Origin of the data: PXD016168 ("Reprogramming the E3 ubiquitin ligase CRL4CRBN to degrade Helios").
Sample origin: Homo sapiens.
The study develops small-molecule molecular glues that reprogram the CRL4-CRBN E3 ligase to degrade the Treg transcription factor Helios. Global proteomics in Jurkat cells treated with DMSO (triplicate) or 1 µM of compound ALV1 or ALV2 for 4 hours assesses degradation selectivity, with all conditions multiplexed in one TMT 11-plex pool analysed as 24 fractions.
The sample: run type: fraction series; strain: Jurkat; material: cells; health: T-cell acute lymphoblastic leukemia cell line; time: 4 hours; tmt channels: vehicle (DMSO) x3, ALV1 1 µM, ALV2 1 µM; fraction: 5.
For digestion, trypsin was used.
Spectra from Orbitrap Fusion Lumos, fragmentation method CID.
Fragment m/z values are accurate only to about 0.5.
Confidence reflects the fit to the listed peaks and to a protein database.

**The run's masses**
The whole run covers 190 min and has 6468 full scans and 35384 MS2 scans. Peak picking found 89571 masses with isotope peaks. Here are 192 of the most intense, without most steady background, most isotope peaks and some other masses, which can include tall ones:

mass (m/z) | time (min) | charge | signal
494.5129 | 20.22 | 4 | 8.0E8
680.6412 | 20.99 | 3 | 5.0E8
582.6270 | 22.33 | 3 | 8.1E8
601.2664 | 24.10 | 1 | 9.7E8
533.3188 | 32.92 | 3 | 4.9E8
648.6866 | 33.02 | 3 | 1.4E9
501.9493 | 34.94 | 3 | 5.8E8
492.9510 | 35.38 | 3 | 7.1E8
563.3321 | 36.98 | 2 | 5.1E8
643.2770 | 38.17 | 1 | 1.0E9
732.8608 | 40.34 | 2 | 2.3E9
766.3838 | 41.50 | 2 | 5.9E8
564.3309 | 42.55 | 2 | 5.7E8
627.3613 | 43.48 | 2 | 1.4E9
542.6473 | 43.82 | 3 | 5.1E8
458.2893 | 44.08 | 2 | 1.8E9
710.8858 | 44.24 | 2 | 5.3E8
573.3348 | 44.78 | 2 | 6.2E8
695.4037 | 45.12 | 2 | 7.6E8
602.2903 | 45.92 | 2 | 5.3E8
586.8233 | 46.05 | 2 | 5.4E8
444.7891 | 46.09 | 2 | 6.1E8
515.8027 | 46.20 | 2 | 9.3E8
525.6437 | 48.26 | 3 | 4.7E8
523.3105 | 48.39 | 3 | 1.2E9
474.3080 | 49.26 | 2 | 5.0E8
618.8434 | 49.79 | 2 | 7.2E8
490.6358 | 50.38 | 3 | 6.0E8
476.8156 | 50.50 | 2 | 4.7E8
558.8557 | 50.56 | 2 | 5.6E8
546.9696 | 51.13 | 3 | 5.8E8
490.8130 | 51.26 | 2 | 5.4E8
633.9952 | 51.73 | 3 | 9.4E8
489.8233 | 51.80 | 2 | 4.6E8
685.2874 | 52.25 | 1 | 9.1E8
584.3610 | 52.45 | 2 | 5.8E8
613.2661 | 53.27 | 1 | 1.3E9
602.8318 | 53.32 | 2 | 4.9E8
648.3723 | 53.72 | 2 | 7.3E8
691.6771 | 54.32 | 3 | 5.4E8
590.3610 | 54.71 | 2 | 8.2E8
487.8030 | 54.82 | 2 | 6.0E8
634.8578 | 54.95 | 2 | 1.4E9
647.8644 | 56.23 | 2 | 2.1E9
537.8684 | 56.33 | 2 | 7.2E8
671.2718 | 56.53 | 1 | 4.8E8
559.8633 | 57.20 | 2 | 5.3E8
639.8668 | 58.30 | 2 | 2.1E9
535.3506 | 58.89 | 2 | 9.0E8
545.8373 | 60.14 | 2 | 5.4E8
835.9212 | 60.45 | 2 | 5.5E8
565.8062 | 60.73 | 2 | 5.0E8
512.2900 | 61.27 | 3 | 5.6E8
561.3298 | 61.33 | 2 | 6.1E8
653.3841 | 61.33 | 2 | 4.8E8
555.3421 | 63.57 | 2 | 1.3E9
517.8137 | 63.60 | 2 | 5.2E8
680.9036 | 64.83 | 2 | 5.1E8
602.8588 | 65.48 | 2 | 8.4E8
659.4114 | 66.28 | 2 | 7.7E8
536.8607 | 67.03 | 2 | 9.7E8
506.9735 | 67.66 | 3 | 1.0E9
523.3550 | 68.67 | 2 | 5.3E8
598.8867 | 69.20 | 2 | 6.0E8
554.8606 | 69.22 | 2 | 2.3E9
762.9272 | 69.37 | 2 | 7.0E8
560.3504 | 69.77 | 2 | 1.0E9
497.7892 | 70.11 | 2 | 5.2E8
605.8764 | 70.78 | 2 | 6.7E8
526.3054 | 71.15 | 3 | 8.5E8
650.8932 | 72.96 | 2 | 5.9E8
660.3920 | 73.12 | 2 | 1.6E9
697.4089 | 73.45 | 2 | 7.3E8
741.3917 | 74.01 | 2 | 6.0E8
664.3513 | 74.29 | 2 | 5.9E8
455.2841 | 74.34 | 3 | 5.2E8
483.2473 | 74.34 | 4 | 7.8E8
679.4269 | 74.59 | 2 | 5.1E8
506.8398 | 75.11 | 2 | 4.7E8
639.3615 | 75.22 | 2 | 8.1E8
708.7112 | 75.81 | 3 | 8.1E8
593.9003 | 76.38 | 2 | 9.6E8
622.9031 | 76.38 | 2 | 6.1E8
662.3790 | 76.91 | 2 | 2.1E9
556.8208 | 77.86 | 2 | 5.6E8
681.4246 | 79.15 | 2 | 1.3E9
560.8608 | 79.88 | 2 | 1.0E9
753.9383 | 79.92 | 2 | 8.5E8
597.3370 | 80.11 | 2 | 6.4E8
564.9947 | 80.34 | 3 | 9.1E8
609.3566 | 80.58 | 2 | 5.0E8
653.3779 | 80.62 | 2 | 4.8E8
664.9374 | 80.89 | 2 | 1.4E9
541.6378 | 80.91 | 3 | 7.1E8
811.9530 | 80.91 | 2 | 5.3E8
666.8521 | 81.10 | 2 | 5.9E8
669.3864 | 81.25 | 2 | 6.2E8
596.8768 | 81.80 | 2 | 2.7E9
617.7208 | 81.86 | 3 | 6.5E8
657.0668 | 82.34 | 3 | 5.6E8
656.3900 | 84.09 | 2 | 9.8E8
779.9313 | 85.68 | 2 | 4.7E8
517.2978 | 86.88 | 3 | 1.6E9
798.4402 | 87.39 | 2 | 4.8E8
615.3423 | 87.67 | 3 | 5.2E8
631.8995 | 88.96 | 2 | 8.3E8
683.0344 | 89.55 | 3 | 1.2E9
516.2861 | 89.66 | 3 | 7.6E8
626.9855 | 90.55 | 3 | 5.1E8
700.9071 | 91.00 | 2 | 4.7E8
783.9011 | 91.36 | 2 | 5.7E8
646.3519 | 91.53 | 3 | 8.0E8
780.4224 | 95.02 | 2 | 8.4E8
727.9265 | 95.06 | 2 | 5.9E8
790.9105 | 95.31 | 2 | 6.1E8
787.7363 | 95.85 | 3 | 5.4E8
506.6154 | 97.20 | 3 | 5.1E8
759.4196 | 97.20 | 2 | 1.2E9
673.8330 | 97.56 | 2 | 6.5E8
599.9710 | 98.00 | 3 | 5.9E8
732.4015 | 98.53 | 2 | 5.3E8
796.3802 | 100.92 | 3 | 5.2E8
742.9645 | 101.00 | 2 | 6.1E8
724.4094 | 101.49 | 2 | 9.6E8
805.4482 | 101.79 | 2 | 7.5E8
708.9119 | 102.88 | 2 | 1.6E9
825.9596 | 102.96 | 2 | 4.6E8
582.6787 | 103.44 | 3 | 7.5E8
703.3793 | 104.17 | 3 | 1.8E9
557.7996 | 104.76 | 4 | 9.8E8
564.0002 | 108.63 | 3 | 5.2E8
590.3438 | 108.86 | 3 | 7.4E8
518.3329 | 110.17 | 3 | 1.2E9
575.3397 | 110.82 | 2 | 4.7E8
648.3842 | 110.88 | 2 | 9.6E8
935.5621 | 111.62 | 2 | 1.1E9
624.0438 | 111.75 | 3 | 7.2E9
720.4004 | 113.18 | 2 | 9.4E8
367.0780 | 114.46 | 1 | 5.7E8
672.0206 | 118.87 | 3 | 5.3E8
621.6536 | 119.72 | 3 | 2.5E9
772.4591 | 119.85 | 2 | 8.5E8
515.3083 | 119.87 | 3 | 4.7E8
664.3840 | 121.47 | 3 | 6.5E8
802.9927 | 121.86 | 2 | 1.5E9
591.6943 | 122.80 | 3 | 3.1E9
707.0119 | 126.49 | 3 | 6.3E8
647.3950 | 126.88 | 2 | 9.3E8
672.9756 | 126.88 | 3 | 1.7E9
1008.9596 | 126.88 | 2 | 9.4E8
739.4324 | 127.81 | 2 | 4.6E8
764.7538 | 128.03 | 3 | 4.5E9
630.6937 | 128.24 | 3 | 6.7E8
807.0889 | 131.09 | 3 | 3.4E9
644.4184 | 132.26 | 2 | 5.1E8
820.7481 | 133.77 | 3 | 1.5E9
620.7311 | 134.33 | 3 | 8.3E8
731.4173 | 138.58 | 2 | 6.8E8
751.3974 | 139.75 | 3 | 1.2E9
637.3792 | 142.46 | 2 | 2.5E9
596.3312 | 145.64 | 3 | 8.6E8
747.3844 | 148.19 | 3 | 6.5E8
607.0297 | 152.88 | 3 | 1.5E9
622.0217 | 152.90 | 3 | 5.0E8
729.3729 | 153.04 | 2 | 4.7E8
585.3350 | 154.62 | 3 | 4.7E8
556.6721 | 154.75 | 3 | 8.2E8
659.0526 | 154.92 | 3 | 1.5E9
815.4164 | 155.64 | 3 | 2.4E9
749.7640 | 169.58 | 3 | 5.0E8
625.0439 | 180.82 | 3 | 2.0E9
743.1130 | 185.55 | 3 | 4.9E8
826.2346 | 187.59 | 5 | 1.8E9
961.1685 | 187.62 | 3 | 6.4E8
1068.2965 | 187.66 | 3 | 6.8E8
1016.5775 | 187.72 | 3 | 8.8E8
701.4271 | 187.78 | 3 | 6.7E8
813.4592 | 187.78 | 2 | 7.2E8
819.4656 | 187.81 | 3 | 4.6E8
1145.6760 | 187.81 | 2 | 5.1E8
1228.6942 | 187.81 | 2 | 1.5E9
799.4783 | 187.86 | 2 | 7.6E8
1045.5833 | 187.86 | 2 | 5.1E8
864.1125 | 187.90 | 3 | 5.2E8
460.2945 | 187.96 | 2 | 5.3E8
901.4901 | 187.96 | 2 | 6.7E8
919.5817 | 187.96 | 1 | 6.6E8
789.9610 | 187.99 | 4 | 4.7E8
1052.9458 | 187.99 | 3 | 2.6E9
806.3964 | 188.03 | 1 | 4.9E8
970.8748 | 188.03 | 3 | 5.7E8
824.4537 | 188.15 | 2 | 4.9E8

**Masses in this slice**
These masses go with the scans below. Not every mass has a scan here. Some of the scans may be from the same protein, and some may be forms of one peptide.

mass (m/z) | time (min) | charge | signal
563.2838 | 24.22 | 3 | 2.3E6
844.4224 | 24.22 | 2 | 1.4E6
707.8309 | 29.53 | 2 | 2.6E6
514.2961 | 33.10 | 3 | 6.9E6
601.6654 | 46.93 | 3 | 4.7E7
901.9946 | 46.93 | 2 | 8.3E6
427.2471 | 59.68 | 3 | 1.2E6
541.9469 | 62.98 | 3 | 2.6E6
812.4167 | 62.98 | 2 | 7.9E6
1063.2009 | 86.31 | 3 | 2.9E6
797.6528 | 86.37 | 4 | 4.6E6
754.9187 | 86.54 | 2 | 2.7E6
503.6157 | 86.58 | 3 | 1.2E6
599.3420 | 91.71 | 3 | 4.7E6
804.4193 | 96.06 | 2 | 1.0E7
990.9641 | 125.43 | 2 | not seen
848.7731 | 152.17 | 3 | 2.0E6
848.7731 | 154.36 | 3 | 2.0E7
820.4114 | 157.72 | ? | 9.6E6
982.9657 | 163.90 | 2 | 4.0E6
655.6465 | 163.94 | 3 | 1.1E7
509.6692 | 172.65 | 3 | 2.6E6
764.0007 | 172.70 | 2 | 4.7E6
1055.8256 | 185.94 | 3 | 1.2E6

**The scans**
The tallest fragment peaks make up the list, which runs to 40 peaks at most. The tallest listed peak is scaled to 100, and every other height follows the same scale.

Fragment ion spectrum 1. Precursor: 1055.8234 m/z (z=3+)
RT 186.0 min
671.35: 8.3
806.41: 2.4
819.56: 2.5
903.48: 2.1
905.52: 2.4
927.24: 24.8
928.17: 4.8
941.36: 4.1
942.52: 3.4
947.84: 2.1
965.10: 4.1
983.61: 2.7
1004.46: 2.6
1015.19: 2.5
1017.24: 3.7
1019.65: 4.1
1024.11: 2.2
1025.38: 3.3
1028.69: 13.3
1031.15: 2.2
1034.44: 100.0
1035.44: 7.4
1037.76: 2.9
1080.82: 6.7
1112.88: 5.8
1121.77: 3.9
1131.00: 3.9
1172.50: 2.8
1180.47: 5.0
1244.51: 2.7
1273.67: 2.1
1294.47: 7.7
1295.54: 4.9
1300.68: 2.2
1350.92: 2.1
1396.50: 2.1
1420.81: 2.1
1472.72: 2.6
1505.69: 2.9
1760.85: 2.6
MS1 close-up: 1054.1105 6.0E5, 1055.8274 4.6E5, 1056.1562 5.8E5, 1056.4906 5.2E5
Proposed peptide: (tmt)-MGFC(cam)TDREDINSLC(cam)MTVVQNLM(ox)ER isolated at M+1 - probable, 90%
From: Hydroxymethylglutaryl-CoA synthase, cytoplasmic (HMGCS1, Q01581)
Peak identities: 671.35 is b9^2; 806.41 is y6; 903.48 is y15-18^2; 905.52 is y7; 941.36 is b6; 965.10 is b14^2; 1004.46 is y8; 1034.44 is y17^2; 1300.68 is y21^2; 1396.50 is y11

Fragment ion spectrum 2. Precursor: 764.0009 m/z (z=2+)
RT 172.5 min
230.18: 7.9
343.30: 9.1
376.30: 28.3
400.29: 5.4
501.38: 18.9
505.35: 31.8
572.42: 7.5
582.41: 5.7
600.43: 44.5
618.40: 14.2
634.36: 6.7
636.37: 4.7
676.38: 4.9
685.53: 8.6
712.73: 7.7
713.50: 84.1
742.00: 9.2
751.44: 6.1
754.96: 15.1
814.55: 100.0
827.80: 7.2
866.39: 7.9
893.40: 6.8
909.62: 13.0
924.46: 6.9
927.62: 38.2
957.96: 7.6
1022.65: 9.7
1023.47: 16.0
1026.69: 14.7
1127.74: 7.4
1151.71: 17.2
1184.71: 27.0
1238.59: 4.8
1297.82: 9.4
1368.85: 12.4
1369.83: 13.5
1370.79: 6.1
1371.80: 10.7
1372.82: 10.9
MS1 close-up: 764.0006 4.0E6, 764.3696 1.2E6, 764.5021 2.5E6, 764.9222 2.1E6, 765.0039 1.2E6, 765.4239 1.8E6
Proposed peptide: (tmt)-LGTVLPVIEK(tmt) - secure, 99%
From: Small subunit processome component 20 homolog (UTP20, O75691)
Peak identities: 343.30 is b1; 376.30 is y1; 400.29 is b2; 501.38 is b3; 505.35 is y2; 572.42 is a4; 582.41 is b4-18; 600.43 is b4; 618.40 is y3; 685.53 is a5; 713.50 is b5; 754.96 is p-18^2; 814.55 is y5; 909.62 is b7; 927.62 is y6; 1022.65 is b8; 1026.69 is y7; 1127.74 is y8; 1151.71 is b9; 1184.71 is y9

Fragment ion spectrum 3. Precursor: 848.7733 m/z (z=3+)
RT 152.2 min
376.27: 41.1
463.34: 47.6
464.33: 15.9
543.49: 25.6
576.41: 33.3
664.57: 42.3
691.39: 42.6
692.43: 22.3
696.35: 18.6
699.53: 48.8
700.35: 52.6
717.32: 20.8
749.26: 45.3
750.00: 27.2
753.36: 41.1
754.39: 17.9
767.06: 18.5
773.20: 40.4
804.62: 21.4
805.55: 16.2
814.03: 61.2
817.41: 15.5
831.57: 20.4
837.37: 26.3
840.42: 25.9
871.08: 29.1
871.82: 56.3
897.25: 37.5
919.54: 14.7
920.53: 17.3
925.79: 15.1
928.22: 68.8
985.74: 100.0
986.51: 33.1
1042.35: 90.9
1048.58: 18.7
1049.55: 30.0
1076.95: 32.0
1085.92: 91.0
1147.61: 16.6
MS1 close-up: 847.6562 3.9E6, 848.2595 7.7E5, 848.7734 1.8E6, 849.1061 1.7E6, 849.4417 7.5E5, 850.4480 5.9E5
Proposed peptide: (tmt)-N(deam)GEC(cam)HSAVIQAVEDLDLSK(tmt) - probable, 85%
From: Small subunit processome component 20 homolog (UTP20, O75691)
Peak identities: 376.27 is y1; 463.34 is y2; 464.33 is y2 iso1; 543.49 is b8^2; 576.41 is y3; 691.39 is y4 or b4; 699.53 is b11^2; 749.26 is b12^2; 804.62 is y5; 871.08 is b14^2; 919.54 is y6; 1048.58 is y7; 1147.61 is y8

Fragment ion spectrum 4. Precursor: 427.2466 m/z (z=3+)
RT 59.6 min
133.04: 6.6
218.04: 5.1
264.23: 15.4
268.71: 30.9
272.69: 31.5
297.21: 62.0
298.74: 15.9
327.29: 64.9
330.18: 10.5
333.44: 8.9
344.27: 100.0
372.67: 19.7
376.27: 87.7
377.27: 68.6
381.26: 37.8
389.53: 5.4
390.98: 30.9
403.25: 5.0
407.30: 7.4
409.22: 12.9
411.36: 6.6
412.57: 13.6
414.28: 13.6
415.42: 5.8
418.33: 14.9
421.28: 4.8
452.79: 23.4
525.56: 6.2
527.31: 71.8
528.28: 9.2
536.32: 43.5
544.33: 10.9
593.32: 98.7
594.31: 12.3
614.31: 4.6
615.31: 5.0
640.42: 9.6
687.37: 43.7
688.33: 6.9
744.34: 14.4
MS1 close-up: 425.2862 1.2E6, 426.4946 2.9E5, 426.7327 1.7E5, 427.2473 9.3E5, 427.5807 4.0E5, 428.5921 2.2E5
Proposed peptide: (tmt)-LALC(cam)GC(cam)K(tmt) - secure, 99%
From: Small subunit processome component 20 homolog (UTP20, O75691)
Peak identities: 264.23 is b3^2; 268.71 is y2^2; 297.21 is y3^2; 344.27 is b4^2; 372.67 is b5^2; 376.27 is y1; 414.28 is b2; 421.28 is p-18^3; 452.79 is b6^2; 527.31 is b3; 528.28 is b3 iso1; 536.32 is y2; 593.32 is y3; 594.31 is y3 iso1; 687.37 is b4; 688.33 is b4 iso1; 744.34 is b5

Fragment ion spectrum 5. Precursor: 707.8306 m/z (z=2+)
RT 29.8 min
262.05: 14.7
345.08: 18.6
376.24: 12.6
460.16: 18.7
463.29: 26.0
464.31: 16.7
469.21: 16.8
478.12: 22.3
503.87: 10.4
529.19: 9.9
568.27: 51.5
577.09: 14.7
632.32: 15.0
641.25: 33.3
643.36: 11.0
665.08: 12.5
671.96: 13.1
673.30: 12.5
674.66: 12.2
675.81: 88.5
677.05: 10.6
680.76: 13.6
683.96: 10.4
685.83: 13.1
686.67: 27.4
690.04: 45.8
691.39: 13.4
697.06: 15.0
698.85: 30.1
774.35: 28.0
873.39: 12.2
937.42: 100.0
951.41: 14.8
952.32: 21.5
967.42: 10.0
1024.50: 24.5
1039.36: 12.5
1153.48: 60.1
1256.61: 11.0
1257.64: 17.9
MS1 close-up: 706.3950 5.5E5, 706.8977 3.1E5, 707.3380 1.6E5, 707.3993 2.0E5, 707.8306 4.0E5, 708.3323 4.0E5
Proposed peptide: (tmt)-ELNSTYSEQD - secure, 99%
From: Small subunit processome component 20 homolog (UTP20, O75691)
Peak identities: 262.05 is y2; 460.16 is y4-18; 478.12 is y4; 568.27 is b3-18; 641.25 is y5; 673.30 is b4; 698.85 is p-18^2; 774.35 is b5; 937.42 is b6; 1024.50 is b7; 1039.36 is y9-17; 1153.48 is b8

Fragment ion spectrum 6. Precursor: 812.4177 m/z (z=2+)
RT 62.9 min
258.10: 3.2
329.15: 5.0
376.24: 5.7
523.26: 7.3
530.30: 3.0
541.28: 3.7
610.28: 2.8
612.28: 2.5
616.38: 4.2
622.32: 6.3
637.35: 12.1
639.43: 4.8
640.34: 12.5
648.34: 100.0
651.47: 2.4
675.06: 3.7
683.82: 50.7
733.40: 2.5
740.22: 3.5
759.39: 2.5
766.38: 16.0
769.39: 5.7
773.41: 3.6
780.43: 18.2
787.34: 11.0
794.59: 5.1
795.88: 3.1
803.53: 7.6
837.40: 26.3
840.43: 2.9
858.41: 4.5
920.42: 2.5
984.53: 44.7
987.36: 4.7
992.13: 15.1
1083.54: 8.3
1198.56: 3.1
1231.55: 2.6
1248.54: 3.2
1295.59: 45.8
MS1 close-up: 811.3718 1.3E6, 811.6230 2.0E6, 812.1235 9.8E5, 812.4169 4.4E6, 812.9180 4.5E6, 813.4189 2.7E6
Proposed peptide: TGVAPDVFAENM(ox)K(tmt) - secure, 99%
From: Hydroxymethylglutaryl-CoA synthase, cytoplasmic (HMGCS1, Q01581)
Peak identities: 258.10 is b3; 329.15 is b4; 376.24 is y1; 541.28 is b6; 612.28 is a7; 622.32 is b7-18; 637.35 is y3; 639.43 is y9-18^2; 640.34 is b7; 648.34 is y9^2; 683.82 is y10^2; 733.40 is y11^2; 759.39 is a8; 766.38 is y4; 769.39 is b8-18; 787.34 is b8; 803.53 is p-18^2; 837.40 is y5; 840.43 is b9-18; 858.41 is b9; 984.53 is y6; 987.36 is b10; 1083.54 is y7; 1198.56 is y8; 1231.55 is b12-17; 1248.54 is b12; 1295.59 is y9

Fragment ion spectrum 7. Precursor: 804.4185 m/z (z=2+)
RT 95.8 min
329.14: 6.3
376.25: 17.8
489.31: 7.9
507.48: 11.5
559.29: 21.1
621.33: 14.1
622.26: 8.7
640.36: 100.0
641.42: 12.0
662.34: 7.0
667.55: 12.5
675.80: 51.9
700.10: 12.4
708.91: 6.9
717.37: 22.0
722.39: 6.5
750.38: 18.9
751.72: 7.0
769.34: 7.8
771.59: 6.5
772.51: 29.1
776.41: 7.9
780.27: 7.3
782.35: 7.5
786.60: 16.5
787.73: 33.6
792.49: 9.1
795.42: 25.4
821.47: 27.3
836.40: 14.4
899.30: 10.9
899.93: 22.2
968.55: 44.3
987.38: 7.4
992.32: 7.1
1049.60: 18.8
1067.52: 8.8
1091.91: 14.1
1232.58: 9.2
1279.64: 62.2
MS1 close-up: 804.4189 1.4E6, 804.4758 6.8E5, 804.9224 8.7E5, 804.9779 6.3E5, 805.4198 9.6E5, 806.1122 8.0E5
Relative to scan 6, the neutral mass is about 16.00 Da lighter. Recurring here: that scan's b4, b7, b10 and y1. Moved by the same mass: scan 6's b12 to 1232.58, y3 to 621.33, y4 to 750.38, y5 to 821.47, y6 to 968.55.
Proposed peptide: TGVAPDVFAENMK(tmt) - secure, 99%
From: Hydroxymethylglutaryl-CoA synthase, cytoplasmic (HMGCS1, Q01581)
Peak identities: 329.14 is b4; 376.25 is y1; 489.31 is y2-18; 507.48 is y2; 621.33 is y3; 640.36 is b7; 641.42 is b7 iso1; 675.80 is y10^2; 750.38 is y4; 769.34 is b8-18; 795.42 is p-18^2; 821.47 is y5; 968.55 is y6; 987.38 is b10; 1049.60 is y7-18; 1067.52 is y7; 1232.58 is b12; 1279.64 is y9

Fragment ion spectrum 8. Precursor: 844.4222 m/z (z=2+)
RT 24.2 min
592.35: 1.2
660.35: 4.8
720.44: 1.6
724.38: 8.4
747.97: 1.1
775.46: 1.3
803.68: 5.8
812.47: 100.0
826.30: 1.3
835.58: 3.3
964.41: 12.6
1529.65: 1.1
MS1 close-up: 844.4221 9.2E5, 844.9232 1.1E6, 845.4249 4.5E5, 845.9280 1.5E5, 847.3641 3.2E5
Proposed peptide: (tmt)-NTFQEDGSGM(ox)K(tmt) - probable, 90%
From: Protein Smaug homolog 2 (SAMD4B, Q5PRF9)
Peak identities: 592.35 is b3; 720.44 is b4; 724.38 is y5; 835.58 is p-18^2; 964.41 is b6

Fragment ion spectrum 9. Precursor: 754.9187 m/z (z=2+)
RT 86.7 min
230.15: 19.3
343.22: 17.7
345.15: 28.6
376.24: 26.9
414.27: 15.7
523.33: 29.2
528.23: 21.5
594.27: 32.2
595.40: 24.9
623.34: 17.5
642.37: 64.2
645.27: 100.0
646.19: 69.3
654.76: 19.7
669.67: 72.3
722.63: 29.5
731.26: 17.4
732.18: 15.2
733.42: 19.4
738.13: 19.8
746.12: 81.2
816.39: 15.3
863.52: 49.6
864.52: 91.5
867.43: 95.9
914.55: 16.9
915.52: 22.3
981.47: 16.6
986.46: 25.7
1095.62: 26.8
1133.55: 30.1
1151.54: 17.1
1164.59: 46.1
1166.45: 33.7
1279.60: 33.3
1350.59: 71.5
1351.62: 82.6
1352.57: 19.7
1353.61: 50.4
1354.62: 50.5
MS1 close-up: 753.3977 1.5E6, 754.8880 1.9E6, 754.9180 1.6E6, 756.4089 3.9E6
Proposed peptide: (tmt)-LANNPFSC(cam)K(tmt) - secure, 99%
From: Condensin complex subunit 1 (NCAPD2, Q15021)
Peak identities: 343.22 is b1; 376.24 is y1; 414.27 is b2; 528.23 is b3; 623.34 is y3; 642.37 is b4; 746.12 is p-18^2; 867.43 is y5; 981.47 is y6; 1095.62 is y7; 1133.55 is b8; 1166.45 is y8

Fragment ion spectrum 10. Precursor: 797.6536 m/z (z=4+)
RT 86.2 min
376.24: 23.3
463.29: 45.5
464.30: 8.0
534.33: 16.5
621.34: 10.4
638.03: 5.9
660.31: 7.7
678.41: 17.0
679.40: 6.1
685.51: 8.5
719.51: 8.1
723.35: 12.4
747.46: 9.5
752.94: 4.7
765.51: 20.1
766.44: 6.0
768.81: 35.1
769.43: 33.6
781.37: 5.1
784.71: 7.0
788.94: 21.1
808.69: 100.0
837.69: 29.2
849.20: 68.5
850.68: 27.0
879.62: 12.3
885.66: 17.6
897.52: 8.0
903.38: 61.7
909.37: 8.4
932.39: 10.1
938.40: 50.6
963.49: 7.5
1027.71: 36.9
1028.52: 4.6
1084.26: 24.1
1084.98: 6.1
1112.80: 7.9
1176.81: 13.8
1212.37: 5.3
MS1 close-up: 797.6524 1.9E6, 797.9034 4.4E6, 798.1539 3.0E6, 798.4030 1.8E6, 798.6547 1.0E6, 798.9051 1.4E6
Proposed peptide: (tmt)-K(tmt)QEDGEEYVC(cam)PMELGQASGSASK(tmt) - secure, 99%
From: Liprin-beta-1 (PPFIBP1, Q86W92)
Peak identities: 376.24 is y1; 463.29 is y2; 464.30 is y2 iso1; 534.33 is y3; 621.34 is y4; 638.03 is b7^2; 660.31 is y5-18; 678.41 is y5; 679.40 is y5 iso1; 719.51 is b8^2; 747.46 is y6-18; 765.51 is y6; 766.44 is y6 iso1; 768.81 is b9^2; 849.20 is b10^2; 897.52 is b11^2; 1027.71 is b13^2; 1084.26 is b14^2; 1112.80 is b15^2; 1176.81 is b16^2; 1212.37 is b17^2

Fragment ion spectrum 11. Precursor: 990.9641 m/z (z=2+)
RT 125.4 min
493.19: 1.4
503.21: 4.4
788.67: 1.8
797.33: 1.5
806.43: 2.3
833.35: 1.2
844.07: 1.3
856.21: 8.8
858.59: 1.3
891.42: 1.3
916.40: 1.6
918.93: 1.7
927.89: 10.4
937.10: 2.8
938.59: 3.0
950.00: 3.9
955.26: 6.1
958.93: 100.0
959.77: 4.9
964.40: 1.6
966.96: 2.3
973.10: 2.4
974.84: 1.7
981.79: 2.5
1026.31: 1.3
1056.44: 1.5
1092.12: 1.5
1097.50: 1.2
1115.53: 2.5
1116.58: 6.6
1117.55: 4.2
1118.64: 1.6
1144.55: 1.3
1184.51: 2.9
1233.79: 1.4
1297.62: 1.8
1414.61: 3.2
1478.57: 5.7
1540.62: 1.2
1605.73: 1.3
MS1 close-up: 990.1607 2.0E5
Proposed peptide: (tmt)-FC(cam)M(ox)ISATFC(cam)DSQLR - probable, 90%
From: Condensin complex subunit 1 (NCAPD2, Q15021)
Peak identities: 503.21 is y4; 797.33 is b4; 856.21 is a5; 955.26 is b6; 981.79 is p-18^2; 1056.44 is b7; 1184.51 is y10; 1478.57 is b10

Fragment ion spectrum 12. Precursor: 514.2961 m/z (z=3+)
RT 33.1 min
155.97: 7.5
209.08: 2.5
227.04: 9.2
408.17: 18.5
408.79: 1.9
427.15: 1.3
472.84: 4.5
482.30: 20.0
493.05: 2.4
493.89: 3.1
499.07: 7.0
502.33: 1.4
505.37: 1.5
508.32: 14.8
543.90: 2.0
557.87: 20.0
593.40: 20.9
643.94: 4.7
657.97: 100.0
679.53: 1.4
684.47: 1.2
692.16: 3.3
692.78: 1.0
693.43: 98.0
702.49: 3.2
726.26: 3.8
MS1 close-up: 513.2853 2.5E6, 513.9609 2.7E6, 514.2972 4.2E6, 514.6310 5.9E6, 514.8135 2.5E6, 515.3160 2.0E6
Proposed peptide: (tmt)-K(tmt)LDEAVAEAH - secure, 99%
From: Adenosylhomocysteinase (AHCY, P23526)
Peak identities: 155.97 is y1; 209.08 is y2-18; 227.04 is y2; 408.17 is b3^2; 427.15 is y4; 472.84 is b4^2; 557.87 is b6^2; 593.40 is b7^2; 657.97 is b8^2; 693.43 is b9^2; 726.26 is y7

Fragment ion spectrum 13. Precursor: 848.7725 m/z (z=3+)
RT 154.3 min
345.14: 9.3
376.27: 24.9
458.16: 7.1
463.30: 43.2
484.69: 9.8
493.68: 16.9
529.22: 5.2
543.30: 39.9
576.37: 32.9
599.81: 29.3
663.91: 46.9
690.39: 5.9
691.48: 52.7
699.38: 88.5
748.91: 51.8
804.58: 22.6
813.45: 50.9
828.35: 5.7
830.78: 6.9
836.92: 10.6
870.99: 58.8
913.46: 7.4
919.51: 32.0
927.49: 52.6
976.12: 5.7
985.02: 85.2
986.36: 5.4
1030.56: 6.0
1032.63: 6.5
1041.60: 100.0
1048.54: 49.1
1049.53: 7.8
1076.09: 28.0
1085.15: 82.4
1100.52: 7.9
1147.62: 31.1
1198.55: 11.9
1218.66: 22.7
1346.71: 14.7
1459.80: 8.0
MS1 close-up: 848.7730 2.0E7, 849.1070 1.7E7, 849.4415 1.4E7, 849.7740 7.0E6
The same precursor as scan 3, but 2 min later. Shared peaks include that scan's b14^2, y1, y2, y3, y5, y6, y7 and y8.
Proposed peptide: (tmt)-N(deam)GEC(cam)HSAVIQAVEDLDLSK(tmt) - probable, 90%
From: Small subunit processome component 20 homolog (UTP20, O75691)
Peak identities: 345.14 is b1; 376.27 is y1; 458.16 is b6^2; 463.30 is y2; 484.69 is b7-18^2; 493.68 is b7^2; 543.30 is b8^2; 576.37 is y3; 599.81 is b9^2; 663.91 is b10^2; 690.39 is b11-18^2; 691.48 is y4; 699.38 is b11^2; 748.91 is b12^2; 804.58 is y5; 813.45 is b13^2; 828.35 is b5; 870.99 is b14^2; 919.51 is y6; 927.49 is y15^2 or b15^2; 976.12 is b16-18^2; 985.02 is b16^2; 986.36 is b7; 1030.56 is y7-18; 1032.63 is b17-18^2; 1041.60 is b17^2; 1048.54 is y7; 1049.53 is y7 iso1; 1076.09 is b18-18^2; 1085.15 is b18^2; 1100.52 is y18^2; 1147.62 is y8; 1198.55 is b9; 1218.66 is y9; 1346.71 is y10; 1459.80 is y11

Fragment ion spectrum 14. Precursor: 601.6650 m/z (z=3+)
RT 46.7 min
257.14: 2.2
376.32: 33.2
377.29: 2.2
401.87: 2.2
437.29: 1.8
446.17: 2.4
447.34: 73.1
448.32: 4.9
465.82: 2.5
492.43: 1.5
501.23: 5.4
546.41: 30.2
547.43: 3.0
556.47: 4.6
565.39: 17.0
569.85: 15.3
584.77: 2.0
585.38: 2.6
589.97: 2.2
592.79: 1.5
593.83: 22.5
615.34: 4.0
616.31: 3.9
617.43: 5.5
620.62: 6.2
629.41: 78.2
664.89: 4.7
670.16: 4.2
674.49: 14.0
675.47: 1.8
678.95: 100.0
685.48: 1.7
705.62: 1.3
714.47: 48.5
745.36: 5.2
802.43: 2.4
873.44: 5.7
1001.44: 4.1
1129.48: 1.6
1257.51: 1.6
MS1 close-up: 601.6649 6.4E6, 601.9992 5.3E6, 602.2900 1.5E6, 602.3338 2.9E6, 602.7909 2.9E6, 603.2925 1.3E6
Proposed peptide: (tmt)-EAWEQQQGAVAK(tmt) - secure, 99%
From: Nucleolar protein 9 (NOP9, Q86U38)
Peak identities: 376.32 is y1; 377.29 is y1 iso1; 401.87 is y6^2; 447.34 is y2; 448.32 is y2 iso1; 465.82 is y7^2; 501.23 is b6^2; 546.41 is y3; 547.43 is y3 iso1; 556.47 is b7-18^2; 565.39 is b7^2; 593.83 is b8^2; 617.43 is y4; 629.41 is b9^2; 674.49 is y5; 675.47 is y5 iso1; 678.95 is b10^2; 714.47 is b11^2; 745.36 is b4; 802.43 is y6; 873.44 is b5; 1001.44 is b6; 1129.48 is b7

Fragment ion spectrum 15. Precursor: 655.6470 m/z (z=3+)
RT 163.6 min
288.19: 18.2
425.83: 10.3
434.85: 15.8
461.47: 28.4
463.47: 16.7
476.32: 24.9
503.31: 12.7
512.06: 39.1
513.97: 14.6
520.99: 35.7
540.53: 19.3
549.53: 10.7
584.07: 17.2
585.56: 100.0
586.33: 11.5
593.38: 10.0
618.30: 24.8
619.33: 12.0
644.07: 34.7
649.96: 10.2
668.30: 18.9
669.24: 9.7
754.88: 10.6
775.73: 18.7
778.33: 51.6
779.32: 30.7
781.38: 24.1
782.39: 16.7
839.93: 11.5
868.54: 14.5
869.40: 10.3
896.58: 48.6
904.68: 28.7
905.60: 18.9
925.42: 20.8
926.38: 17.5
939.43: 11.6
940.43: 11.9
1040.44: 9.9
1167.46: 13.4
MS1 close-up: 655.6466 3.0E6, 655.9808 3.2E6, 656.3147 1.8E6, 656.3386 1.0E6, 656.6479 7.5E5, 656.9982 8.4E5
Compared with scan 11, the neutral mass is about 15.99 Da lighter. Recurring here: that scan's y4. Shifted by that mass: that scan's b4 to 781.38, b6 to 939.43, b7 to 1040.44.
Proposed peptide: (tmt)-FC(cam)MISATFC(cam)DSQLR - secure, 99%
From: Condensin complex subunit 1 (NCAPD2, Q15021)
Peak identities: 288.19 is y2; 434.85 is b5^2; 463.47 is y7^2; 503.31 is y4; 512.06 is b7-18^2; 513.97 is y8^2; 520.99 is b7^2; 549.53 is y9^2; 585.56 is b8-18^2; 618.30 is y5; 619.33 is y5 iso1; 668.30 is b3; 669.24 is b3 iso1; 778.33 is y6; 779.32 is y6 iso1; 781.38 is b4; 868.54 is b5; 869.40 is b5 iso1; 925.42 is y7; 939.43 is b6; 1040.44 is b7; 1167.46 is y10-17

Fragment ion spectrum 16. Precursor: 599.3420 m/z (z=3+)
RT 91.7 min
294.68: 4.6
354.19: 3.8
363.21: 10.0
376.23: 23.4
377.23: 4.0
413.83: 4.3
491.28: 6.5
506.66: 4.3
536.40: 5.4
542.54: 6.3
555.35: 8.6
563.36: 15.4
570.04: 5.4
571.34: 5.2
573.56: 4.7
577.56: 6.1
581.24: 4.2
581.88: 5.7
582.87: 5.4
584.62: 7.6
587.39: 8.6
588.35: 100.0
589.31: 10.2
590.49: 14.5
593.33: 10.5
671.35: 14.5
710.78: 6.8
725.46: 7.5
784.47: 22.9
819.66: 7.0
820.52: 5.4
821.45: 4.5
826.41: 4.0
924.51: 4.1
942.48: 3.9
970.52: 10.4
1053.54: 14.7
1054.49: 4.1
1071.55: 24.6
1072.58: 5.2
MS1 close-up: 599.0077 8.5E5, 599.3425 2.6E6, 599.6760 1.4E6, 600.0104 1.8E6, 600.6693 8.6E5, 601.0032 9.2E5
Proposed peptide: (tmt)-AQIELWTHPDK(tmt) - secure, 99%
From: Adenosylhomocysteinase (AHCY, P23526)
Peak identities: 294.68 is y3^2; 363.21 is y4^2; 376.23 is y1; 377.23 is y1 iso1; 413.83 is y5^2; 491.28 is y2; 506.66 is y6^2; 536.40 is b7^2; 563.36 is y7^2; 571.34 is y3-17; 588.35 is y3; 589.31 is y3 iso1; 593.33 is p-18^3; 671.35 is b4; 710.78 is b10^2; 725.46 is y4; 784.47 is b5; 826.41 is y5; 970.52 is b6; 1053.54 is b7-18; 1054.49 is b7-18 iso1; 1071.55 is b7; 1072.58 is b7 iso1

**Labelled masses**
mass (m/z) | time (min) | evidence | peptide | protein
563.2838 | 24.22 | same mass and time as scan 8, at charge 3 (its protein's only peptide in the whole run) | (tmt)-NTFQEDGSGM(ox)K(tmt) | SAMD4B (rests on one peptide)
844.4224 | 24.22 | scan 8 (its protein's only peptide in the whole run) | (tmt)-NTFQEDGSGM(ox)K(tmt) | SAMD4B (rests on one peptide)
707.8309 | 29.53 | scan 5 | (tmt)-ELNSTYSEQD | UTP20
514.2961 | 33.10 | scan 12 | (tmt)-K(tmt)LDEAVAEAH | AHCY
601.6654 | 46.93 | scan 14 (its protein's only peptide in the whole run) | (tmt)-EAWEQQQGAVAK(tmt) | NOP9 (rests on one peptide)
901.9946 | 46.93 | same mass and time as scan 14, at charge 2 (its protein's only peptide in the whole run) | (tmt)-EAWEQQQGAVAK(tmt) | NOP9 (rests on one peptide)
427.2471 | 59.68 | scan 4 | (tmt)-LALC(cam)GC(cam)K(tmt) | UTP20
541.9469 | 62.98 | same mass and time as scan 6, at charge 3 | TGVAPDVFAENM(ox)K(tmt) | HMGCS1
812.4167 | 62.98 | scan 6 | TGVAPDVFAENM(ox)K(tmt) | HMGCS1
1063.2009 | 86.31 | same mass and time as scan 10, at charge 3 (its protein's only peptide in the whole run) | (tmt)-K(tmt)QEDGEEYVC(cam)PMELGQASGSASK(tmt) | PPFIBP1 (rests on one peptide)
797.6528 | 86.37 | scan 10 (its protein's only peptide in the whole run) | (tmt)-K(tmt)QEDGEEYVC(cam)PMELGQASGSASK(tmt) | PPFIBP1 (rests on one peptide)
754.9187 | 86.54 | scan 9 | (tmt)-LANNPFSC(cam)K(tmt) | NCAPD2
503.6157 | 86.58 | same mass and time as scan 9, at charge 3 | (tmt)-LANNPFSC(cam)K(tmt) | NCAPD2
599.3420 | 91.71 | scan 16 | (tmt)-AQIELWTHPDK(tmt) | AHCY
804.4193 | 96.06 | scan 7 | TGVAPDVFAENMK(tmt) | HMGCS1
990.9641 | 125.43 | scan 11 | (tmt)-FC(cam)M(ox)ISATFC(cam)DSQLR | NCAPD2
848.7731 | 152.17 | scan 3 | (tmt)-N(deam)GEC(cam)HSAVIQAVEDLDLSK(tmt) | UTP20
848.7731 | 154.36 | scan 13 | (tmt)-N(deam)GEC(cam)HSAVIQAVEDLDLSK(tmt) | UTP20
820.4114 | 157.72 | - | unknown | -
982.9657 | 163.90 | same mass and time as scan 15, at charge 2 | (tmt)-FC(cam)MISATFC(cam)DSQLR | NCAPD2
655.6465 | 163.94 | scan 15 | (tmt)-FC(cam)MISATFC(cam)DSQLR | NCAPD2
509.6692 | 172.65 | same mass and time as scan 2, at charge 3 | (tmt)-LGTVLPVIEK(tmt) | UTP20
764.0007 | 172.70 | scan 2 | (tmt)-LGTVLPVIEK(tmt) | UTP20
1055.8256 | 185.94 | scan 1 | (tmt)-MGFC(cam)TDREDINSLC(cam)MTVVQNLM(ox)ER isolated at M+1 | HMGCS1

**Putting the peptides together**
- Scans 1, 6 and 7: 2 peptides of Hydroxymethylglutaryl-CoA synthase, cytoplasmic (HMGCS1, Q01581). These scans cover residues 56-79 and 416-428 of its 520 residues.
- Scans 2, 3, 4, 5 and 13: 4 peptides of Small subunit processome component 20 homolog (UTP20, O75691). These scans cover residues 613-619, 1069-1087, 2403-2412 and 2677-2686 of its 2785 residues.
- Scans 9, 11 and 15: 2 peptides of Condensin complex subunit 1 (NCAPD2, Q15021). These scans cover residues 432-440 and 1044-1057 of its 1401 residues.
- Scans 12 and 16: 2 peptides of Adenosylhomocysteinase (AHCY, P23526). These scans cover residues 368-378 and 389-398 of its 432 residues.